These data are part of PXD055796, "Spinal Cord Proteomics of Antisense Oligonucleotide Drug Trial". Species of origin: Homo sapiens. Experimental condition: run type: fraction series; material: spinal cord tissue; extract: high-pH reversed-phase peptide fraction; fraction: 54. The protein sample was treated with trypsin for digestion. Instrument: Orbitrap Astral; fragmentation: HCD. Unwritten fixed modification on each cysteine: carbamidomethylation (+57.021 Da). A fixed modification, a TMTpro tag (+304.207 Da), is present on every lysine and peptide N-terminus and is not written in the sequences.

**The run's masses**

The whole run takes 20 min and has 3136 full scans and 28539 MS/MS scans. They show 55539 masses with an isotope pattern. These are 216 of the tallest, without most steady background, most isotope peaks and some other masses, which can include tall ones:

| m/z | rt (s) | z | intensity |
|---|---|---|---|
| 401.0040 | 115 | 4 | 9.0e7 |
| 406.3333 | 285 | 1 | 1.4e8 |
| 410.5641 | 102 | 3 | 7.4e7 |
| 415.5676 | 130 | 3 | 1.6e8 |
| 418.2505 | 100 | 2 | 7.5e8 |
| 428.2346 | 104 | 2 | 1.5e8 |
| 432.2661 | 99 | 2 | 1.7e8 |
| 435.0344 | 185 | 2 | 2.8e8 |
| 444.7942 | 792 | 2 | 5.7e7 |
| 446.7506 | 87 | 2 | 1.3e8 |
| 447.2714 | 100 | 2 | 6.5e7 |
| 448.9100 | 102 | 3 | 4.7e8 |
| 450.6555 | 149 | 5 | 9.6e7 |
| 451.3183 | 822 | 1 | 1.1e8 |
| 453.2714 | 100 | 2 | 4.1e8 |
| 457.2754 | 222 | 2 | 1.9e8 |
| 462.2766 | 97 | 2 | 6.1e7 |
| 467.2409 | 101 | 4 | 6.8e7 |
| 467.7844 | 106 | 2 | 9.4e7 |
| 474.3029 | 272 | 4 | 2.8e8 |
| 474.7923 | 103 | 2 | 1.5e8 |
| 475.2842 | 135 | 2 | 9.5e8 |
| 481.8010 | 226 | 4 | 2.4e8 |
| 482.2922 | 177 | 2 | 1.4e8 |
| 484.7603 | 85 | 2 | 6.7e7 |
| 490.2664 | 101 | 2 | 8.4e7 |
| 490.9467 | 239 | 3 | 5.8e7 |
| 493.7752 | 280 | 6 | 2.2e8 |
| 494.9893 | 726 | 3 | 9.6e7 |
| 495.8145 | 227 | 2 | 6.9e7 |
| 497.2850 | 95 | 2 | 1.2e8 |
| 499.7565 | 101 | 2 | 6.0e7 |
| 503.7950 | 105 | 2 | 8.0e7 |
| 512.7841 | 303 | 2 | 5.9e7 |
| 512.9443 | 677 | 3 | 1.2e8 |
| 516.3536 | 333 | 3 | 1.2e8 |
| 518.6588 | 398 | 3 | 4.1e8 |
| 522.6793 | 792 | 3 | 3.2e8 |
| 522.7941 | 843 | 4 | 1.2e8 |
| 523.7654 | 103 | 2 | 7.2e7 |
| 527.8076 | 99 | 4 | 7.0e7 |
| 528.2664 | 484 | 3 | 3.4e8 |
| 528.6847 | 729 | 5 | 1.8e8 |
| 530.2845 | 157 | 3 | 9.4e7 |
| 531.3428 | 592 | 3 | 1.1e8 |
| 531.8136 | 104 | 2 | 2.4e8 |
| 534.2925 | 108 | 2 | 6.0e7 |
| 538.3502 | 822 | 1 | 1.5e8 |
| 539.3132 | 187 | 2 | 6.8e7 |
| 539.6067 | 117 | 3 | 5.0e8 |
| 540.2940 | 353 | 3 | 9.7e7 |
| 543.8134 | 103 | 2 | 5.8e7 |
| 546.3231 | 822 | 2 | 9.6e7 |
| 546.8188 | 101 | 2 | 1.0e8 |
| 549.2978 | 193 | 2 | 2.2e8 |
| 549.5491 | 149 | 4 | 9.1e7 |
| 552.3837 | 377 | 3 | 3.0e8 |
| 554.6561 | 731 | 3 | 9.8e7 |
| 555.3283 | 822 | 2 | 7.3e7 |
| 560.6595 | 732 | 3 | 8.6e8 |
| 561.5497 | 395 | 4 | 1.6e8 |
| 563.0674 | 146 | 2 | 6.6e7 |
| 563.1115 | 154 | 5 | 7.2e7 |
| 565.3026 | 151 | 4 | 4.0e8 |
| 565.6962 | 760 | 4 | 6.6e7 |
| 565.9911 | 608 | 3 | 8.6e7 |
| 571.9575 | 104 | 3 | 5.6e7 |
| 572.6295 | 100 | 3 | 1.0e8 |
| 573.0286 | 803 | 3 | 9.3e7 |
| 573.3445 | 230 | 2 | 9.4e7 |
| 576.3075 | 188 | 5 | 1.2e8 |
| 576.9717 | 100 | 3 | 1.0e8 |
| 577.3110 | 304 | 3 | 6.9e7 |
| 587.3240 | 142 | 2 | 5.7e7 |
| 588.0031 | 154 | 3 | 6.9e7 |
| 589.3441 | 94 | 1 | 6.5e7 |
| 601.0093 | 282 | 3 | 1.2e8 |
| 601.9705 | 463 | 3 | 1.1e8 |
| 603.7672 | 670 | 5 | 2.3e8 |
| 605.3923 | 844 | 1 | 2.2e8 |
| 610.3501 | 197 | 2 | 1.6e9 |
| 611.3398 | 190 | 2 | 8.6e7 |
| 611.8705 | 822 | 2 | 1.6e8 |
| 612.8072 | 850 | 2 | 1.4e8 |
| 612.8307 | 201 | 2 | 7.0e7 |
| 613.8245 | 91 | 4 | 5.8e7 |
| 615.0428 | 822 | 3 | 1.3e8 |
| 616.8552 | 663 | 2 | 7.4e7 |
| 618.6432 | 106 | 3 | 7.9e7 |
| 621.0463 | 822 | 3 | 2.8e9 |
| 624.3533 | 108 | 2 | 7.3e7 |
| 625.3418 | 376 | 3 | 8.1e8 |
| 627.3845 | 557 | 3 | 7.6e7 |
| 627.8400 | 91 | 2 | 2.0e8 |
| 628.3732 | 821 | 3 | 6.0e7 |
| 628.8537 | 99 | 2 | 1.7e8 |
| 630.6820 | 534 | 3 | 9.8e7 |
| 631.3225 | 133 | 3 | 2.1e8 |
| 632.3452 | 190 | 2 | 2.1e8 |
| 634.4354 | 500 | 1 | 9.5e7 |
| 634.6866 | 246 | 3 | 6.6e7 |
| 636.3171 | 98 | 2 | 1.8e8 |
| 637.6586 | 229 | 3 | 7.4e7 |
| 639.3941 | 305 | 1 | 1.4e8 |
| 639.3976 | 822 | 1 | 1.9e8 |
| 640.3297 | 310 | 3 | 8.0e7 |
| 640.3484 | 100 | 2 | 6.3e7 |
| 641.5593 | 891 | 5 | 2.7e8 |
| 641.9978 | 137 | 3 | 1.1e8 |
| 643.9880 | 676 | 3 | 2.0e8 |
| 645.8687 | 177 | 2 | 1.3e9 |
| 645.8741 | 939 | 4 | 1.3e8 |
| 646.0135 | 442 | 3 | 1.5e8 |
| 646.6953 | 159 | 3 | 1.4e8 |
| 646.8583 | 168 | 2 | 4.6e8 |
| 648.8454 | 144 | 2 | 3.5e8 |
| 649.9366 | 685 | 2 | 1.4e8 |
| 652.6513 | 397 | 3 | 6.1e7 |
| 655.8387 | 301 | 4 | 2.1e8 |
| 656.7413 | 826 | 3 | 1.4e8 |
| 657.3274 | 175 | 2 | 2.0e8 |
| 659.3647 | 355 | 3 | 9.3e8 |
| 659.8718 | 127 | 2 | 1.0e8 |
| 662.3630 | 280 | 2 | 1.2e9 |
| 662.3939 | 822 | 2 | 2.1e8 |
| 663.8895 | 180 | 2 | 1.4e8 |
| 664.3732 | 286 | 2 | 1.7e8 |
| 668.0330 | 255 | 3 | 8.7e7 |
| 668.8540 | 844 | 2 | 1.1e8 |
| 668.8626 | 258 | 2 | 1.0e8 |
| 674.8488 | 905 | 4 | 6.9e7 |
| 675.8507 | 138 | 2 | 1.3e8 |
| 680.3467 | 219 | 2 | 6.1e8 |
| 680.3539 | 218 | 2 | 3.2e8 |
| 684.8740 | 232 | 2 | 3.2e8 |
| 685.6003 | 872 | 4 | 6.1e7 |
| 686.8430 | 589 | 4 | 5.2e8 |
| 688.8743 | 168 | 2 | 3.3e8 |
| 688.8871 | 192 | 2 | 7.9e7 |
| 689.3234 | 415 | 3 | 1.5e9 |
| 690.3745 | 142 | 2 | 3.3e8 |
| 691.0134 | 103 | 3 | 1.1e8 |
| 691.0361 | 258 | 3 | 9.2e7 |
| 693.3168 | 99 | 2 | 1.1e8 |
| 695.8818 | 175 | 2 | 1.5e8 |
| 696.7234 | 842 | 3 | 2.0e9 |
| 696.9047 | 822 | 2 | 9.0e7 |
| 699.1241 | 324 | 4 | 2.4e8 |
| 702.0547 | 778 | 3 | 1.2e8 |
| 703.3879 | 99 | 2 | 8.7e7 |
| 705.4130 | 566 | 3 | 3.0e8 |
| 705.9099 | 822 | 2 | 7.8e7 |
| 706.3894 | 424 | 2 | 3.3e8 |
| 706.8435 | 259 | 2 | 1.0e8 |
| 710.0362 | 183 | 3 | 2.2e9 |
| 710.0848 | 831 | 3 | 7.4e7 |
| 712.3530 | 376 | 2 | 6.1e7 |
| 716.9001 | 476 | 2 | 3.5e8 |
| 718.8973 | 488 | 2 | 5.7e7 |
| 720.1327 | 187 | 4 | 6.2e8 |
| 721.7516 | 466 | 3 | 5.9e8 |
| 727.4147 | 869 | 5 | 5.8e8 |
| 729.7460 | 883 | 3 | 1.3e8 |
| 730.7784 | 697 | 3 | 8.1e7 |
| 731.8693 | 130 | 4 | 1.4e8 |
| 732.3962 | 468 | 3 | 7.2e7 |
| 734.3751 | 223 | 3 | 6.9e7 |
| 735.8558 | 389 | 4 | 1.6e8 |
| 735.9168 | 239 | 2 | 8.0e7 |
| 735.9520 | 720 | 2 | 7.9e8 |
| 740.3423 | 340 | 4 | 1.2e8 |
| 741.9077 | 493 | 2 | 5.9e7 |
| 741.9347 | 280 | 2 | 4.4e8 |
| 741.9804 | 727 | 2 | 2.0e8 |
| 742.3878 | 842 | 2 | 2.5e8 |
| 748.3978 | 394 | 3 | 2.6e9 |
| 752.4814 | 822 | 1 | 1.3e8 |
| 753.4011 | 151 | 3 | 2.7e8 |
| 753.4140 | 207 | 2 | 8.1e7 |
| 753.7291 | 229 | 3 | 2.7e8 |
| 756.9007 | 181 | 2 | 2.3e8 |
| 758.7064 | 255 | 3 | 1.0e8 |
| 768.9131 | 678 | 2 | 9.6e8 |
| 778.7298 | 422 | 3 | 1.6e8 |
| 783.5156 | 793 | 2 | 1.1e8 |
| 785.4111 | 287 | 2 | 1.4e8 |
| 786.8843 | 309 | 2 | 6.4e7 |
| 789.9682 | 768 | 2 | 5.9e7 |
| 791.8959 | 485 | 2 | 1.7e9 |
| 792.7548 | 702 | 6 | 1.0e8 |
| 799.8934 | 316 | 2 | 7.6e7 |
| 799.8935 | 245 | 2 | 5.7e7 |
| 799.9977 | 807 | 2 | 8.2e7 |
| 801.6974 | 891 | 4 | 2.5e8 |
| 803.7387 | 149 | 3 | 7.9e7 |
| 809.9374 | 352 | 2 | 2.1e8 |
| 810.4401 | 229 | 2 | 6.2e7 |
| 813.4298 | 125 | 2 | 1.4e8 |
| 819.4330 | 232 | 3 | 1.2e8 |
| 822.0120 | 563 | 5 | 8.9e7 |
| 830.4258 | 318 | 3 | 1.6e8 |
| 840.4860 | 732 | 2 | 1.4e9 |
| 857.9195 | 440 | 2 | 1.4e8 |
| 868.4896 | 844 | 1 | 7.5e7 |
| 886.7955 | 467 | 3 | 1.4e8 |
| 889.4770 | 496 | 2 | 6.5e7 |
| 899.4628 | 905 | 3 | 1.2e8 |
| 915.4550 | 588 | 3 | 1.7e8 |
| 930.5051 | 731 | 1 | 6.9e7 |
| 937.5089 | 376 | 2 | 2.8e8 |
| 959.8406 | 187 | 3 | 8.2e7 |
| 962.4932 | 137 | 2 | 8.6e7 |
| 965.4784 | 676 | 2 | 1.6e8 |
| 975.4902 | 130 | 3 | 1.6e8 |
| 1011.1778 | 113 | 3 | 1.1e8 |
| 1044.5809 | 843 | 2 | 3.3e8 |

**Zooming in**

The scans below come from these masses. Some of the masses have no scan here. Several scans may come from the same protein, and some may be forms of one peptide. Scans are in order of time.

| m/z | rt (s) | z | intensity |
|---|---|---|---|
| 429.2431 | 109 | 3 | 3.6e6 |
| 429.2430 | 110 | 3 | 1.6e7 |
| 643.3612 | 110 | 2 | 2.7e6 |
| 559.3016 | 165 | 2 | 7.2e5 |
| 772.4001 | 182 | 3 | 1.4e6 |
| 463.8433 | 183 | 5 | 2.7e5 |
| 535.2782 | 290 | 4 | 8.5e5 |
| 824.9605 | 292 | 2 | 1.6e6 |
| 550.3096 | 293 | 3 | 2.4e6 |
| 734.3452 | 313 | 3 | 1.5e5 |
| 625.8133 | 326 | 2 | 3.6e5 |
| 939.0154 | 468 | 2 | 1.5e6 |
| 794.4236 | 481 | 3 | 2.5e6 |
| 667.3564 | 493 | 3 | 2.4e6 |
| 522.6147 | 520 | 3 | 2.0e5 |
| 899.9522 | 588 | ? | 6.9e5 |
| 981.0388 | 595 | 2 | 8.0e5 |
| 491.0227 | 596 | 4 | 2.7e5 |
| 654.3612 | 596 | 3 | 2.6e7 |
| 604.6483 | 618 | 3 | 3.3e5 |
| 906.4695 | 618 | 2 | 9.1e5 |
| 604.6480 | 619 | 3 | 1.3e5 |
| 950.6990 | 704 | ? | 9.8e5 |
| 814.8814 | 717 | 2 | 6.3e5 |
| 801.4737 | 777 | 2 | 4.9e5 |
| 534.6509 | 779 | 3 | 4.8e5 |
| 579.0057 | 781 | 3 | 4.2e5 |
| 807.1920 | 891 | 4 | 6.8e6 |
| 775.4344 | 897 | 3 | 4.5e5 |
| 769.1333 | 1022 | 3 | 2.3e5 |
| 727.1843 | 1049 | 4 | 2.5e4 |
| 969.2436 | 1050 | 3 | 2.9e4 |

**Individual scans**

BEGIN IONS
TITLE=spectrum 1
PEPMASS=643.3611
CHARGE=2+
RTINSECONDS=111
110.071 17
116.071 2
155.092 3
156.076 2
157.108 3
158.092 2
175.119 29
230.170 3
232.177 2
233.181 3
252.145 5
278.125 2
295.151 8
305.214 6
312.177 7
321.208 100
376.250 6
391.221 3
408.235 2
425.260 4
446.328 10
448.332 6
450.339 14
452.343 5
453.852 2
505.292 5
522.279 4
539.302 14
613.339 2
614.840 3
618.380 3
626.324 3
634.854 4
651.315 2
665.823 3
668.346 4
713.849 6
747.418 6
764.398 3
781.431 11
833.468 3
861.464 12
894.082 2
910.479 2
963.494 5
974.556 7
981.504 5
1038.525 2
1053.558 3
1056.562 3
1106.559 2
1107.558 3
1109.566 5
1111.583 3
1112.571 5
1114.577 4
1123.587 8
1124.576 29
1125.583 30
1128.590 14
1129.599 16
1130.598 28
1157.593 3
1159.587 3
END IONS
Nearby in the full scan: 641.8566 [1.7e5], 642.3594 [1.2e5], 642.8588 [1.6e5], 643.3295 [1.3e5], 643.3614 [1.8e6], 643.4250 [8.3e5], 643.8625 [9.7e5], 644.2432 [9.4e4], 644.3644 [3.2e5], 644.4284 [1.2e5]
Peptide call: AEIENLHR (99%)
Source protein: Myelin-oligodendrocyte glycoprotein (MOG, Q16653)
Interpreted peaks: {"y1": 175.119, "immonium H": 110.071, "y4": 539.302, "b5": 861.464, "y6": 781.431, "y2-NH3": 295.151, "y2": 312.177, "b6": 974.556, "b4": 747.418, "whole tag": 305.214, "b1": 376.250, "b2": 505.292, "y4-NH3": 522.279, "y3": 425.260, "prec-NH3²⁺": 634.854, "y5": 668.346, "y6-NH3": 764.398, "a5": 833.468, "y1-H2O": 157.108, "b3": 618.380, "y6²⁺": 391.221, "y1-NH3": 158.092, "y3-NH3": 408.235, "y5-NH3": 651.315, "y7": 910.479}

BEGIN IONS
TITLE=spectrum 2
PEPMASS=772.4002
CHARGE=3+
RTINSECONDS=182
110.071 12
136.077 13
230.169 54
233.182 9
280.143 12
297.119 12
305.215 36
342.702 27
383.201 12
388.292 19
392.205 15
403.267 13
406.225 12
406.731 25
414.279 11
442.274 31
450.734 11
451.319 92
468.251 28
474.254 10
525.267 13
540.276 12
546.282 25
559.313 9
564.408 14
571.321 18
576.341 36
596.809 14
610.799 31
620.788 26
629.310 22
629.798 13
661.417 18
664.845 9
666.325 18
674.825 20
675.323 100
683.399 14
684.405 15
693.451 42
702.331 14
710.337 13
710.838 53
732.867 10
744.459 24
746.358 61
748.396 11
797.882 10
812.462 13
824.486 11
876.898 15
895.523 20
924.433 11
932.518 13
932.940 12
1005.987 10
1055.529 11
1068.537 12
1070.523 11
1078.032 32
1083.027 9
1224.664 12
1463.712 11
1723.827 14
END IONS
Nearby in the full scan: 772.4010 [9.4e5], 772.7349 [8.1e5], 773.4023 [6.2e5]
Peptide call: RDHSYQEEAAMELK (99%)
Source protein: Myelin-oligodendrocyte glycoprotein (MOG, Q16653)
Interpreted peaks: {"b8²⁺": 675.323, "y1": 451.319, "b10²⁺": 746.358, "b9²⁺": 710.838, "y3": 693.451, "b2": 576.341, "whole tag": 305.215, "b7²⁺": 610.799, "b6²⁺": 546.282, "y5": 895.523, "b8-H2O²⁺": 666.325, "b4-NH3²⁺": 392.205, "y2": 564.408, "b9-NH3²⁺": 702.331, "immonium Y": 136.077, "b13²⁺": 932.940, "y8": 1224.664, "immonium H": 110.071, "b13-NH3²⁺": 924.433, "y4": 824.486, "b2-NH3": 559.313}

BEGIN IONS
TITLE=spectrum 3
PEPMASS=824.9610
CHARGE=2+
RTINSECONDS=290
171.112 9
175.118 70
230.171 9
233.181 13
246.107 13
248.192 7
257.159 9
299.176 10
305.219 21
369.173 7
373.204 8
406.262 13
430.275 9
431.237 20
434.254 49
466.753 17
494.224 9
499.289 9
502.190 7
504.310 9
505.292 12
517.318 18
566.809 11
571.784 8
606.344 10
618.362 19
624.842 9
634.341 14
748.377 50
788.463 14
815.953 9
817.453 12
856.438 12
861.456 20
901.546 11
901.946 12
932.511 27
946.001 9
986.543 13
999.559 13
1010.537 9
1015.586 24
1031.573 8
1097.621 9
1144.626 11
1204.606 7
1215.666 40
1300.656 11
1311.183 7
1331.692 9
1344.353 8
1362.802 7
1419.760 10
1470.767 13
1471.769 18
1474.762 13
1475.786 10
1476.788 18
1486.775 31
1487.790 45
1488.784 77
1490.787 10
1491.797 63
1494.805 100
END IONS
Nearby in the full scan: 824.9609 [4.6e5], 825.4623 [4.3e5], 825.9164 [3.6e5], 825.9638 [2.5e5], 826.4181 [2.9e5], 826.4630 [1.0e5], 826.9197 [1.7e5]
Peptide call: EAENIAVTSGVVR (99%)
Source protein: Gamma-synuclein (SNCG, O76070)
Interpreted peaks: {"y1": 175.118, "b4": 748.377, "b1": 434.254, "y12": 1215.666, "b6": 932.511, "y10": 1015.586, "b5": 861.456, "y6": 618.362, "y5": 517.318, "y8": 788.463, "b3": 634.341, "a1": 406.262, "internal TSG": 246.107, "b2": 505.292, "y9": 901.546, "y11": 1144.626, "a3": 606.344, "y4": 430.275, "y5-H2O": 499.289, "prec-H2O²⁺": 815.953, "y2-NH3": 257.159, "b7": 1031.573}

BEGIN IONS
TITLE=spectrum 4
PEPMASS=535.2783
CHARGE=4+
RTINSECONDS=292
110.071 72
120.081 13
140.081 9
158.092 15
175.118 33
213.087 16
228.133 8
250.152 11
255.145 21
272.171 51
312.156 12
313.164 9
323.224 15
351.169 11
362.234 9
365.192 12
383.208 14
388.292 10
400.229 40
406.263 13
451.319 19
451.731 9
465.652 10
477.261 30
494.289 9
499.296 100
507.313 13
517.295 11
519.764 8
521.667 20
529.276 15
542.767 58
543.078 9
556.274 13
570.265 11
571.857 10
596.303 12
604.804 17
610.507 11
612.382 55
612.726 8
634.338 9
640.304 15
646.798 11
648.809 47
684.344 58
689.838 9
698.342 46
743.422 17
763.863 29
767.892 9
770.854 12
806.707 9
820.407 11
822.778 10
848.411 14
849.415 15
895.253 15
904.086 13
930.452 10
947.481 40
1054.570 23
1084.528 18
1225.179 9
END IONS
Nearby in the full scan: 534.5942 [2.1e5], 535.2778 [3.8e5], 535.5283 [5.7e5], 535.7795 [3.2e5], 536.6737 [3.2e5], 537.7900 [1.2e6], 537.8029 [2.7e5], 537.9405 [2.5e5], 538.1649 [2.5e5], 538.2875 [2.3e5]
Peptide call: GDQENVHPDVMLVQPR (99%)
Source protein: Importin subunit beta-1 (KPNB1, Q14974)
Interpreted peaks: {"y4": 499.296, "immonium H": 110.071, "b7²⁺": 542.767, "y5": 612.382, "y2": 272.171, "b9²⁺": 648.809, "b10²⁺": 698.342, "y3": 400.229, "b6": 947.481, "y1": 175.118, "b2": 477.261, "b11²⁺": 763.863, "y9": 1054.570, "y2-NH3": 255.145, "b7": 1084.528, "y6": 743.422, "internal PD": 213.087, "y1-NH3": 158.092, "b5 iso1": 849.415, "b5": 848.411, "internal PDVML": 556.274, "internal PDV": 312.156, "b12²⁺": 820.407, "y4²⁺": 250.152, "b6-NH3": 930.452, "b1": 362.234, "internal VQ": 228.133}

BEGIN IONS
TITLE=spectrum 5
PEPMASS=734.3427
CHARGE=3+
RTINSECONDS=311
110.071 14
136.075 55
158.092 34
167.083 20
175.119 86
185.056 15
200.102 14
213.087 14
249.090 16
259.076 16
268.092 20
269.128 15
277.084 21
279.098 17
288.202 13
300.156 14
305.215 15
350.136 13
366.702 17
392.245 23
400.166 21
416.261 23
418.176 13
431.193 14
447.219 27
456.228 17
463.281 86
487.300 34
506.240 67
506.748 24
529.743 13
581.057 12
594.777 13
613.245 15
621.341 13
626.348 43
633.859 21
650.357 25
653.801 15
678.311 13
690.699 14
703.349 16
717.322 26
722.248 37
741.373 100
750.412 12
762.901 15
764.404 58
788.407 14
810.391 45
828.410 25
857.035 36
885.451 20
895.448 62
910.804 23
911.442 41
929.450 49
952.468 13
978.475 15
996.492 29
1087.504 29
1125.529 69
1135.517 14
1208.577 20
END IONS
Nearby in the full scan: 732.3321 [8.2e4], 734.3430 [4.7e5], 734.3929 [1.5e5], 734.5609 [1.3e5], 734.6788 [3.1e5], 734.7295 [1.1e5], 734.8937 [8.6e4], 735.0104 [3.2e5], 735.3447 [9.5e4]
Peptide call: SAYDSTM[Oxidation]ETMNYAQIR (99%)
Source protein: ATP-citrate synthase (ACLY, P53396)
Interpreted peaks: {"b4": 741.373, "y1": 175.119, "b2": 463.281, "y9": 1125.529, "y7": 895.448, "y6": 764.404, "immonium Y": 136.075, "b6": 929.450, "b5-H2O": 810.391, "b3": 626.348, "b6-H2O": 911.442, "y1-NH3": 158.092, "y4": 487.300, "y8": 996.492, "b5": 828.410, "y5": 650.357, "b1": 392.245, "y3": 416.261, "internal M[Oxidation]E": 277.084, "y10-CH4SO": 1208.577, "internal YD": 279.098, "internal TM[Oxidation]": 249.090, "internal M[Oxidation]E-H2O": 259.076, "whole tag": 305.215, "y8-H2O": 978.475, "internal AQ": 200.102, "internal AYD": 350.136, "y11-H2O²⁺": 678.311, "y2": 288.202}

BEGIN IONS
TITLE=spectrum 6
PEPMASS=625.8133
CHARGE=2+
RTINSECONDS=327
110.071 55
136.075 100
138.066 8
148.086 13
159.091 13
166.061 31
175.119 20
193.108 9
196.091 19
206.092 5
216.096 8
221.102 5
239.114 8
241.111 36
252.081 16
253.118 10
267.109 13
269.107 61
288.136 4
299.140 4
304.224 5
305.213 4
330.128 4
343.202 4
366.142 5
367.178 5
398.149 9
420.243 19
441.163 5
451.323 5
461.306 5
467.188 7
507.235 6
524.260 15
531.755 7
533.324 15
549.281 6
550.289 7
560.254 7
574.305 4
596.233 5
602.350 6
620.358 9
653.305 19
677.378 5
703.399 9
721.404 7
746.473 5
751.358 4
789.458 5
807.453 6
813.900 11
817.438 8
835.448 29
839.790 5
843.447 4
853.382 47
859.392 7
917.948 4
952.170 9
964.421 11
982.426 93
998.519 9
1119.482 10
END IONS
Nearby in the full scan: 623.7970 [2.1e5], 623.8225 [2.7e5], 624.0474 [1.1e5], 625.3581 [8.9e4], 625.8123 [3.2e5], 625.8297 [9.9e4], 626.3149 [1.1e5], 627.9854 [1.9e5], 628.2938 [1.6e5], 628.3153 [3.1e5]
Peptide call: DISTNYYA (98%)
Source protein: Endoplasmin (HSP90B1, P14625)
Interpreted peaks: {"immonium Y": 136.075, "b5": 835.448, "b1": 420.243, "b2": 533.324, "y2": 253.118, "b6": 998.519, "b3": 620.358, "b4-H2O": 703.399, "b5-H2O": 817.438, "b4": 721.404, "b3-H2O": 602.350, "a5": 807.453, "whole tag": 305.213}

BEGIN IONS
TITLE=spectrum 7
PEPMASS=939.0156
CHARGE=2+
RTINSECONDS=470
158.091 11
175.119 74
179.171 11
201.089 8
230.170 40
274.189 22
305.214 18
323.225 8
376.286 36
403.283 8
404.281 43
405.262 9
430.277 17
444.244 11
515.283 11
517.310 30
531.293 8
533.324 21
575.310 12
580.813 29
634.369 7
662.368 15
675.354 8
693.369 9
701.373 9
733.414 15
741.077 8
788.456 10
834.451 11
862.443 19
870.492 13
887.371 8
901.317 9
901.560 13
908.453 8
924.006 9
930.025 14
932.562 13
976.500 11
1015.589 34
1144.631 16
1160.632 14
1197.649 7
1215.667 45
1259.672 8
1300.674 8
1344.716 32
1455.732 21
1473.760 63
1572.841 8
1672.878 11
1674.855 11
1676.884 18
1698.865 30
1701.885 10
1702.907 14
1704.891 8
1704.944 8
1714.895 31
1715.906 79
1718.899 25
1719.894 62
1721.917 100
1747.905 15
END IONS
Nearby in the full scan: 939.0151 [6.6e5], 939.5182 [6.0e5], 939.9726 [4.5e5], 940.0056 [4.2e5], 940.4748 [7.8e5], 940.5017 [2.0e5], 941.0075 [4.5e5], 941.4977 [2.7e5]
Compared with scan 3, this peptide measures about 228.11 Da heavier. Recurring here: that scan's y1, y4, y5, y8, y9, y10, y11 and y12. Moved by the same mass: scan 3's b1 to 662.368 (b3 here), b2 to 733.414 (b4 here), b3 to 862.443 (b5 here), b4 to 976.500 (b6 here), b6 to 1160.632 (b8 here).
Peptide call: VEEAENIAVTSGVVR (99%)
Source protein: Gamma-synuclein (SNCG, O76070)
Interpreted peaks: {"y1": 175.119, "y14": 1473.760, "y12": 1215.667, "b1": 404.281, "a1": 376.286, "y10": 1015.589, "y13": 1344.716, "y5": 517.310, "y2": 274.189, "y14-H2O": 1455.732, "b2": 533.324, "b5": 862.443, "whole tag": 305.214, "y4": 430.277, "y11": 1144.631, "b4": 733.414, "b3": 662.368, "b14": 1702.907, "b8": 1160.632, "prec-H2O²⁺": 930.025, "y9": 901.560, "y1-NH3": 158.091, "a5": 834.451, "b6": 976.500, "y8": 788.456, "b9": 1259.672, "a3": 634.369, "y12-H2O": 1197.649}

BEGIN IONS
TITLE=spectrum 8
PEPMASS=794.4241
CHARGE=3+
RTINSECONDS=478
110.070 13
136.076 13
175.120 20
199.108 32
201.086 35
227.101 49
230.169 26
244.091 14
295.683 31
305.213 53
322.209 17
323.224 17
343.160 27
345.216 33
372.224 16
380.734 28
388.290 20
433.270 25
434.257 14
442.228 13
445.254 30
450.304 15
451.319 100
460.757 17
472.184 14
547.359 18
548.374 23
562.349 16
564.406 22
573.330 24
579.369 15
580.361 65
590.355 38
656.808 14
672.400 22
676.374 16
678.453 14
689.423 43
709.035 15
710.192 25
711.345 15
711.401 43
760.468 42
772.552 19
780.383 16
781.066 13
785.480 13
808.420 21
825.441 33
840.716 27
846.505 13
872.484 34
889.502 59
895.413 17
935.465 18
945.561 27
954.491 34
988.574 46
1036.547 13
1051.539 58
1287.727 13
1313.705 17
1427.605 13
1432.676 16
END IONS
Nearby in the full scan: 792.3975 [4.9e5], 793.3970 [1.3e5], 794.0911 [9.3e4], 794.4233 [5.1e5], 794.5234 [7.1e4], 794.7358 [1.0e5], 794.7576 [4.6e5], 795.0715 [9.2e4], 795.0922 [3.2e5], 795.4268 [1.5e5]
Peptide call: QR[Deamidated]VAEVLNDPENMEK (90%)
Source protein: Kinesin light chain 1 (KLC1, Q07866)
Interpreted peaks: {"y1": 451.319, "y2": 580.361, "b5": 889.502, "y6": 1051.539, "whole tag": 305.213, "internal PE": 227.101, "b6": 988.574, "y3": 711.401, "b3": 689.423, "b4": 760.468, "b2": 590.355, "internal AE": 201.086, "b5-NH3": 872.484, "y5": 954.491, "y4": 825.441, "b3²⁺": 345.216, "internal PE-CO": 199.108, "b2²⁺": 295.683, "b5²⁺": 445.254, "b4²⁺": 380.734, "internal LND": 343.160, "b1": 433.270, "b2-NH3": 573.330, "b3-NH3": 672.400, "y4-NH3": 808.420, "b9-NH3": 1313.705, "b4-NH3²⁺": 372.224, "y2-H2O": 562.349, "internal EN": 244.091, "internal PENM": 472.184, "internal VLND": 442.228}

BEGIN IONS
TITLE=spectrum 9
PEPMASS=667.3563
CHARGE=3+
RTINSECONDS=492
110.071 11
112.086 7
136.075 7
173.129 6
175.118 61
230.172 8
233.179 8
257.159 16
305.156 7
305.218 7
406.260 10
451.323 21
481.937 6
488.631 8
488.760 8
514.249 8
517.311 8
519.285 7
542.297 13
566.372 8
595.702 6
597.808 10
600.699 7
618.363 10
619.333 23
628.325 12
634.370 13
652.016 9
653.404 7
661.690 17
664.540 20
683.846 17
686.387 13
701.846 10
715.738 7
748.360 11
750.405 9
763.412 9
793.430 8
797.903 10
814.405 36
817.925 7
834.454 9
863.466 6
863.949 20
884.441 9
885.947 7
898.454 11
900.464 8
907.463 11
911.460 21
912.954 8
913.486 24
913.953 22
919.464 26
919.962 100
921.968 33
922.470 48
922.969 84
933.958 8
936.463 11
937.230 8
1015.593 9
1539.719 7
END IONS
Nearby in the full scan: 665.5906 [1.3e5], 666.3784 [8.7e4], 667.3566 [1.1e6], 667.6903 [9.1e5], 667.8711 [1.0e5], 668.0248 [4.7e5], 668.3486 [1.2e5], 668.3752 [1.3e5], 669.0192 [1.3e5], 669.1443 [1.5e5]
Compared with scan 7, the neutral mass is about 123.03 Da heavier. Shared peaks include scan 7's y1, y5 and y10.
Peptide call: TVEEAENIAVTSGVVR, carrying a sodium ion in place of a proton (+21.982 Da) at an undetermined site (90%)
Source protein: Gamma-synuclein (SNCG, O76070)
Interpreted peaks: {"y1": 175.118, "y12²⁺": 619.333, "prec-NH3³⁺": 661.690, "y13²⁺": 683.846, "y2-NH3": 257.159, "b3": 634.370, "y14²⁺": 748.360, "y15²⁺": 797.903, "b1": 406.260, "y6": 618.363, "b5": 834.454, "b4": 763.412, "y10": 1015.593, "y5": 517.311, "immonium R-NH3": 112.086}

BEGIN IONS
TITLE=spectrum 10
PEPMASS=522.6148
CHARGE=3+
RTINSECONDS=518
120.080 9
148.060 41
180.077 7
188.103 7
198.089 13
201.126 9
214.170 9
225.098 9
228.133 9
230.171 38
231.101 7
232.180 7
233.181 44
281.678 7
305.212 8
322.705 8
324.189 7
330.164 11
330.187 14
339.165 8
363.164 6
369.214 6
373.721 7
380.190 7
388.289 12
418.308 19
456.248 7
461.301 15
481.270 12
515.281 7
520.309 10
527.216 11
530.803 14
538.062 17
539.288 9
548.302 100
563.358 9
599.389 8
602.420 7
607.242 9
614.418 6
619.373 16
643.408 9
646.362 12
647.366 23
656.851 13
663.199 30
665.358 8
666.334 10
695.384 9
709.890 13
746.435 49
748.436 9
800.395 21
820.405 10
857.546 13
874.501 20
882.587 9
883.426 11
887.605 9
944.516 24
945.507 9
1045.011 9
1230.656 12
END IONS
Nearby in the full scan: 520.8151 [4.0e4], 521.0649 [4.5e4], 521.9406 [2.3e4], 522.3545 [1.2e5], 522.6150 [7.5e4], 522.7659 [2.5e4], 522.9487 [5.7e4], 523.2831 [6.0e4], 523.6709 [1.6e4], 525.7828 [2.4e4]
Peptide call: ENVVQSVTSVAE (75%) / something else (25%)
Source protein: Gamma-synuclein (SNCG, O76070), if the peptide is right
Interpreted peaks: {"b2": 548.302, "b4": 746.435, "y1": 148.060, "b6-NH3": 944.516, "b3": 647.366, "b5": 874.501, "a3": 619.373, "b9-H2O": 1230.656, "a2": 520.309, "y8": 820.405, "whole tag": 305.212}

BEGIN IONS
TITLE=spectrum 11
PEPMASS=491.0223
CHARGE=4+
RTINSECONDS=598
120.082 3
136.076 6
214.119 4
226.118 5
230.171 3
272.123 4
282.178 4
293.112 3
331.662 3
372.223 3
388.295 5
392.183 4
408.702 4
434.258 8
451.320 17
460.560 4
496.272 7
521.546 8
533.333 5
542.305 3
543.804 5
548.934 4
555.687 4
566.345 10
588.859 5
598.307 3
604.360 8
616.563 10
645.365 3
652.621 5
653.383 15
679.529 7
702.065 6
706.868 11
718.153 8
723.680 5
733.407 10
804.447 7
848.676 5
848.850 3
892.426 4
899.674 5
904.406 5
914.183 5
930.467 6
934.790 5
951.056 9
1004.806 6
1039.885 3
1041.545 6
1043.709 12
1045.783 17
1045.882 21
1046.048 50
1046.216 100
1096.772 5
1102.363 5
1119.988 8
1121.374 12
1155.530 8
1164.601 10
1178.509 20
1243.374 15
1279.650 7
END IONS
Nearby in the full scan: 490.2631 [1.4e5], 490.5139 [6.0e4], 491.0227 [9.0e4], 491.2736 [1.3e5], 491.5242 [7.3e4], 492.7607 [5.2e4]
Peptide call: EVAEAYEVLSDK (90%)
Source protein: DnaJ homolog subfamily B member 2 (DNAJB2, P25686)
Interpreted peaks: {"y1": 451.320, "y3": 653.383, "y2": 566.345, "b4": 733.407, "b1": 434.258, "b3": 604.360, "b5": 804.447, "immonium Y": 136.076, "b2": 533.333}

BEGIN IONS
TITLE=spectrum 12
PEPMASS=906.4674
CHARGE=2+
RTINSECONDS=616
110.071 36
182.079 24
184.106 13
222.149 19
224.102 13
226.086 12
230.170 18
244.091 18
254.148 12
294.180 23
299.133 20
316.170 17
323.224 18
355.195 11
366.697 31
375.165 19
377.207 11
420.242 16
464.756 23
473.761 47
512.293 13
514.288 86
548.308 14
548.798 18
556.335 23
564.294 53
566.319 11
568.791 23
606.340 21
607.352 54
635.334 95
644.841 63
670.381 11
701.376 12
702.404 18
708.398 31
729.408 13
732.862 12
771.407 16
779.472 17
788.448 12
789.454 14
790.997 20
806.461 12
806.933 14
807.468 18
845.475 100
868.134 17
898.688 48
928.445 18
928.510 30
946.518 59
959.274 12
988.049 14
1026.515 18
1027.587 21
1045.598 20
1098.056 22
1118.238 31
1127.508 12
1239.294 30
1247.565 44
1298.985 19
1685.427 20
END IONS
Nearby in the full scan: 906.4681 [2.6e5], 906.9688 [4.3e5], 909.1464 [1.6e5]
Peptide call: SGDAPLTVNELGTAY (90%)
Source protein: Sideroflexin-1 (SFXN1, Q9H9B4)
Interpreted peaks: {"b6": 845.475, "b4": 635.334, "b7": 946.518, "b3": 564.294, "b7-H2O": 928.510, "y1": 182.079, "b8-H2O": 1027.587, "b8": 1045.598, "internal GDA": 244.091}

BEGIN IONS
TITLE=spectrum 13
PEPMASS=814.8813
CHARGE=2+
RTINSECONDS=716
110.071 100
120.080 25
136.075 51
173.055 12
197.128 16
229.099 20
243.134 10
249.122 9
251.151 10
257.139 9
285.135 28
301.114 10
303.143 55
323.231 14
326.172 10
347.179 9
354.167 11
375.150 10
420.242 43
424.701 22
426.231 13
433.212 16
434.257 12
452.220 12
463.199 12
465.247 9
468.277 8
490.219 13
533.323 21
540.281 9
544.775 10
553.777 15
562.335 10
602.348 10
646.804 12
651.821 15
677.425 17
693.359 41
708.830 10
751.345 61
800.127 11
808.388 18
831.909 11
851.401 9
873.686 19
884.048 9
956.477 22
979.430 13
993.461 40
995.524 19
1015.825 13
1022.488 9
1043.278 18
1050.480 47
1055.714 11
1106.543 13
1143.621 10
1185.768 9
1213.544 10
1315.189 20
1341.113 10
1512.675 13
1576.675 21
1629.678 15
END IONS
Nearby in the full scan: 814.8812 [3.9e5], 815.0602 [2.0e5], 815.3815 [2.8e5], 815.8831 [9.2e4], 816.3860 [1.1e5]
Peptide call: ESDDPMAYIHF (99%)
Source protein: Endoplasmin (HSP90B1, P14625)
Interpreted peaks: {"immonium H": 110.071, "b4": 751.345, "y2": 303.143, "immonium Y": 136.075, "b7": 1050.480, "y8": 993.461, "y2-H2O": 285.135, "immonium F": 120.080, "b6": 979.430, "b1": 434.257, "internal PMAY": 463.199, "b8": 1213.544, "a7": 1022.488}

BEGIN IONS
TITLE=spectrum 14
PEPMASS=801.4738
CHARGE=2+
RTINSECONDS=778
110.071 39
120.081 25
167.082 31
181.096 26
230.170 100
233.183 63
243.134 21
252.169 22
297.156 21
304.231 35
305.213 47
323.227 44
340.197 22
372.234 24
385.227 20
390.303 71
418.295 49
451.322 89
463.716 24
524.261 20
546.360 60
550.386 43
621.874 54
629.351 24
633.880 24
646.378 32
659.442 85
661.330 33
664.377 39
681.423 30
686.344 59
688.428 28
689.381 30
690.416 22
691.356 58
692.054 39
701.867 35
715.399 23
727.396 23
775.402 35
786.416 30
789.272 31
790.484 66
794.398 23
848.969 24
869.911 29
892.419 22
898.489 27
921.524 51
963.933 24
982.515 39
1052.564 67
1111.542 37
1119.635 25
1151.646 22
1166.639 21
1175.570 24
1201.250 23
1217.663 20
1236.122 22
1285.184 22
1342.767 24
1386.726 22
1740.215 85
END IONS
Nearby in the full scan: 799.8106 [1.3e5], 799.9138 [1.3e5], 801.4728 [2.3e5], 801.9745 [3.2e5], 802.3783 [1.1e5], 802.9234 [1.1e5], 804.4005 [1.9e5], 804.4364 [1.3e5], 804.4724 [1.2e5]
Peptide call: IQLMMMVK (99%)
Source protein: SAM and SH3 domain-containing protein 1 (SASH1, O94885)
Interpreted peaks: {"y1": 451.322, "b3": 659.442, "a1": 390.303, "b6": 1052.564, "b4": 790.484, "b2": 546.360, "b5": 921.524, "b1": 418.295, "whole tag": 305.213, "y2": 550.386, "y3": 681.423, "b7": 1151.646}

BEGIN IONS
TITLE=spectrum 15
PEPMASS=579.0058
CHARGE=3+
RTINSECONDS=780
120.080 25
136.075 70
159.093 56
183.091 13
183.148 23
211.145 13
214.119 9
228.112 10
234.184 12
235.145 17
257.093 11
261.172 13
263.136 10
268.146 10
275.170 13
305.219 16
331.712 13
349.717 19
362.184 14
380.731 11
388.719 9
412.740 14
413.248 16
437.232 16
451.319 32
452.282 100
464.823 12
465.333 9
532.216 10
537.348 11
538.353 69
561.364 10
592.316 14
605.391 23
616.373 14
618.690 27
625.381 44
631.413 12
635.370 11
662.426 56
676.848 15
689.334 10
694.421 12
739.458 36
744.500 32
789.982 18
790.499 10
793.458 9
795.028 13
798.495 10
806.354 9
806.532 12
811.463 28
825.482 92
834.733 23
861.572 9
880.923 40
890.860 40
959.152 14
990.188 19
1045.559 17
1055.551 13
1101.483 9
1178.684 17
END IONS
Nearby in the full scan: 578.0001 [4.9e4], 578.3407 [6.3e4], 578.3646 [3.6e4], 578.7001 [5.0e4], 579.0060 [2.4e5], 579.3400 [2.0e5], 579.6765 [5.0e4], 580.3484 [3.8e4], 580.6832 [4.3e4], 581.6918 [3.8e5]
Peptide call: FPIYVWSSK (99%)
Source protein: Endoplasmin (HSP90B1, P14625)
Interpreted peaks: {"b1": 452.282, "b4": 825.482, "immonium Y": 136.075, "y2": 538.353, "immonium W": 159.093, "b3": 662.426, "y3": 625.381, "y1": 451.319, "y4": 811.463, "immonium F": 120.080, "internal PI-CO": 183.148, "internal YV-CO": 235.145, "internal PI": 211.145, "internal YV": 263.136, "y4-H2O": 793.458}

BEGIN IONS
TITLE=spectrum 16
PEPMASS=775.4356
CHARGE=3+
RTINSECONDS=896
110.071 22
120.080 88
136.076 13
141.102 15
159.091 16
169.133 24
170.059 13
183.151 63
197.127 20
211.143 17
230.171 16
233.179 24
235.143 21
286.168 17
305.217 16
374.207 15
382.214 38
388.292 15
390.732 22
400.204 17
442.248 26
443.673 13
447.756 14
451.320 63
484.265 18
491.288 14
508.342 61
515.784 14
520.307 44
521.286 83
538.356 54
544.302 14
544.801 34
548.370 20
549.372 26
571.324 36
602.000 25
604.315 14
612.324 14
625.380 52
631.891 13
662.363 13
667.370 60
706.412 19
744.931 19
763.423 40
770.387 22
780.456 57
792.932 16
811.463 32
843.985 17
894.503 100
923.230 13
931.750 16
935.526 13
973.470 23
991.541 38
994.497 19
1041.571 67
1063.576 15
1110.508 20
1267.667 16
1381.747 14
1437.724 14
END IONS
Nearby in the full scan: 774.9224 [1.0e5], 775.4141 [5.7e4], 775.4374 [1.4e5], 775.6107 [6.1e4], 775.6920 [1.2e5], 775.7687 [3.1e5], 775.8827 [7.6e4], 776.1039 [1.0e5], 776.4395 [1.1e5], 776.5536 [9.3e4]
Against scan 15, the neutral mass is about 589.29 Da heavier. Recurring here: that scan's y1, y2, y3 and y4. Moved by the same mass: scan 15's b1 to 1041.571 (b6 here).
Peptide call: SQFINFPIYVWSSK (99%)
Source protein: Endoplasmin (HSP90B1, P14625)
Interpreted peaks: {"b5": 894.503, "immonium F": 120.080, "b6": 1041.571, "y1": 451.320, "b3": 667.370, "b4": 780.456, "y2": 538.356, "y3": 625.380, "b2": 520.307, "b4-NH3": 763.423, "y4": 811.463, "whole tag": 305.217, "immonium W": 159.091, "internal PIY": 374.207, "immonium Y": 136.076}

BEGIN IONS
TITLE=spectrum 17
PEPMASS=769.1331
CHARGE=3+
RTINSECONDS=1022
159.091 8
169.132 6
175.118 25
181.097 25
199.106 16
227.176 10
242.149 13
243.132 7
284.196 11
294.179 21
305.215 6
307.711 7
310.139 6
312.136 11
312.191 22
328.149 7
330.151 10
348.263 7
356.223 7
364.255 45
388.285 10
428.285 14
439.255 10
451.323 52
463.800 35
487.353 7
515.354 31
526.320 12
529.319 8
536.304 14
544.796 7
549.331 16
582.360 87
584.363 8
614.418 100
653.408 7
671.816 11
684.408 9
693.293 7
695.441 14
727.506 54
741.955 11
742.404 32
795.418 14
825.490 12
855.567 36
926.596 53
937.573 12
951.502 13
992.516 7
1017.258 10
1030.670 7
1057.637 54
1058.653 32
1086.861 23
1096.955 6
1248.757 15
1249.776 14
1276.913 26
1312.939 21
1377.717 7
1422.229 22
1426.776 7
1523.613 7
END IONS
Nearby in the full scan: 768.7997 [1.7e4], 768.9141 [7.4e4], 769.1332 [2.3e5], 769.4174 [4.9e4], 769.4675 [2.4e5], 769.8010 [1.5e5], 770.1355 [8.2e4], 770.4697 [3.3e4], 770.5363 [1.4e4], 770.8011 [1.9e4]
Peptide call: PLVIQAMPTLIELMK (99%)
Source protein: Importin subunit beta-1 (KPNB1, Q14974)
Interpreted peaks: {"b3": 614.418, "y2": 582.360, "b7": 1057.637, "b4": 727.506, "b6": 926.596, "y1": 451.323, "b5": 855.567, "b2": 515.354, "internal PT-H2O": 181.097, "internal PTL": 312.191, "internal PTL-H2O": 294.179, "internal PT": 199.106, "y8": 1248.757, "y3": 695.441, "internal IQ": 242.149, "y5": 937.573, "internal MPT-H2O": 312.136, "internal LI": 227.176, "internal MPT": 330.151, "a2": 487.353, "internal IE": 243.132, "whole tag": 305.215}

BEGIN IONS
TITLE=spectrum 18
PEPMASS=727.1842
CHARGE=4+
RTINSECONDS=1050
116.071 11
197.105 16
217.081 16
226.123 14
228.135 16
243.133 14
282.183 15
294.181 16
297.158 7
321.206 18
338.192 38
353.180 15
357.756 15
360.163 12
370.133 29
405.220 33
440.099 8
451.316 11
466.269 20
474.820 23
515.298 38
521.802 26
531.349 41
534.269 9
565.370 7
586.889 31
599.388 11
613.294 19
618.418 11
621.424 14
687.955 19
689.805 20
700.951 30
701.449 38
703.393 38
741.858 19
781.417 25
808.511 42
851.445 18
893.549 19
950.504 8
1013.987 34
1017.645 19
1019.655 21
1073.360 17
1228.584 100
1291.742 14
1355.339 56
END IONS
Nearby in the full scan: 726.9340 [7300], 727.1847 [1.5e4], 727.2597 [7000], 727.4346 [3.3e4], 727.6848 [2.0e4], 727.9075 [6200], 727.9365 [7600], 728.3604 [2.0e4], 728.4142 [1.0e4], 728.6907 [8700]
Peptide call: KPNLILNVDGLIGVAFVDMLR (90%)
Source protein: ATP-citrate synthase (ACLY, P53396)
Interpreted peaks: {"b9²⁺": 808.511, "b4²⁺": 531.349, "y13²⁺": 703.393, "b7²⁺": 701.449, "b11²⁺": 893.549, "y7": 851.445, "y4": 534.269, "y8": 950.504}

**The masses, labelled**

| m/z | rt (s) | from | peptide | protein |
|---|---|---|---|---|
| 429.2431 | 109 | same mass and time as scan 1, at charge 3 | AEIENLHR | MOG |
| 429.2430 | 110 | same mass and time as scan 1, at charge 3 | AEIENLHR | MOG |
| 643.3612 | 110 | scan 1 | AEIENLHR | MOG |
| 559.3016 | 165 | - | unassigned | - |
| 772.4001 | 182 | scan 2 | RDHSYQEEAAMELK | MOG |
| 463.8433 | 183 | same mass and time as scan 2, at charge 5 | RDHSYQEEAAMELK | MOG |
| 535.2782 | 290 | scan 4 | GDQENVHPDVMLVQPR | KPNB1 |
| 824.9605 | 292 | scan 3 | EAENIAVTSGVVR | SNCG |
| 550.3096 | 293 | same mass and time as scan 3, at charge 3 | EAENIAVTSGVVR | SNCG |
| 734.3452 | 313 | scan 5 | SAYDSTM[Oxidation]ETMNYAQIR | ACLY |
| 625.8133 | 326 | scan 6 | DISTNYYA | HSP90B1 |
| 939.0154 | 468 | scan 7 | VEEAENIAVTSGVVR | SNCG |
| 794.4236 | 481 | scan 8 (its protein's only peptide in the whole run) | QR[Deamidated]VAEVLNDPENMEK | KLC1 (rests on one peptide) |
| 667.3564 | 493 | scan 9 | TVEEAENIAVTSGVVR + a sodium ion in place of a proton (+21.982 Da) (site open) | SNCG |
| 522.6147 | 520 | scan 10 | ENVVQSVTSVAE (uncertain) | SNCG, if the peptide is right |
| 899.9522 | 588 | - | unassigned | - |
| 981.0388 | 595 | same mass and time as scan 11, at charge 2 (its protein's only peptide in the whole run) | EVAEAYEVLSDK | DNAJB2 (rests on one peptide) |
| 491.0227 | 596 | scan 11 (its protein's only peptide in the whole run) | EVAEAYEVLSDK | DNAJB2 (rests on one peptide) |
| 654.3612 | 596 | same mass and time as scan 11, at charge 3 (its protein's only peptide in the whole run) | EVAEAYEVLSDK | DNAJB2 (rests on one peptide) |
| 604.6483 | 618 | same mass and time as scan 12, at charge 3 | SGDAPLTVNELGTAY | SFXN1 |
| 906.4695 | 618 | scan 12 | SGDAPLTVNELGTAY | SFXN1 |
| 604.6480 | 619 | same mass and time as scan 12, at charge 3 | SGDAPLTVNELGTAY | SFXN1 |
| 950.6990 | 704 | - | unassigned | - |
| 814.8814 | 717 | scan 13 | ESDDPMAYIHF | HSP90B1 |
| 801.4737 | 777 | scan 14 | IQLMMMVK | SASH1 |
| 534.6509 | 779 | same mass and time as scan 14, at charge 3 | IQLMMMVK | SASH1 |
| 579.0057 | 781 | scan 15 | FPIYVWSSK | HSP90B1 |
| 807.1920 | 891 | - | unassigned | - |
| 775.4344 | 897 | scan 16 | SQFINFPIYVWSSK | HSP90B1 |
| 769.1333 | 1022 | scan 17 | PLVIQAMPTLIELMK | KPNB1 |
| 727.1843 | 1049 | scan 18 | KPNLILNVDGLIGVAFVDMLR | ACLY |
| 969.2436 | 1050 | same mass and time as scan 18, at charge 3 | KPNLILNVDGLIGVAFVDMLR | ACLY |

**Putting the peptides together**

- Scans 1 and 2: 2 peptides of Myelin-oligodendrocyte glycoprotein (MOG, Q16653). These scans cover residues 130-143 and 188-195 of its 247 residues.
- Scans 3, 7 and 9: 3 peptides of Gamma-synuclein (SNCG, O76070). These scans cover residues 81-96 of its 127 residues. Scan 10 may belong here too.
- Scans 4 and 17: 2 peptides of Importin subunit beta-1 (KPNB1, Q14974). These scans cover residues 404-418 and 778-793 of its 876 residues.
- Scans 5 and 18: 2 peptides of ATP-citrate synthase (ACLY, P53396). These scans cover residues 577-592 and 1018-1038 of its 1101 residues.
- Scans 6, 13, 15 and 16: 4 peptides of Endoplasmin (HSP90B1, P14625). These scans cover residues 272-285, 365-375 and 672-679 of its 803 residues.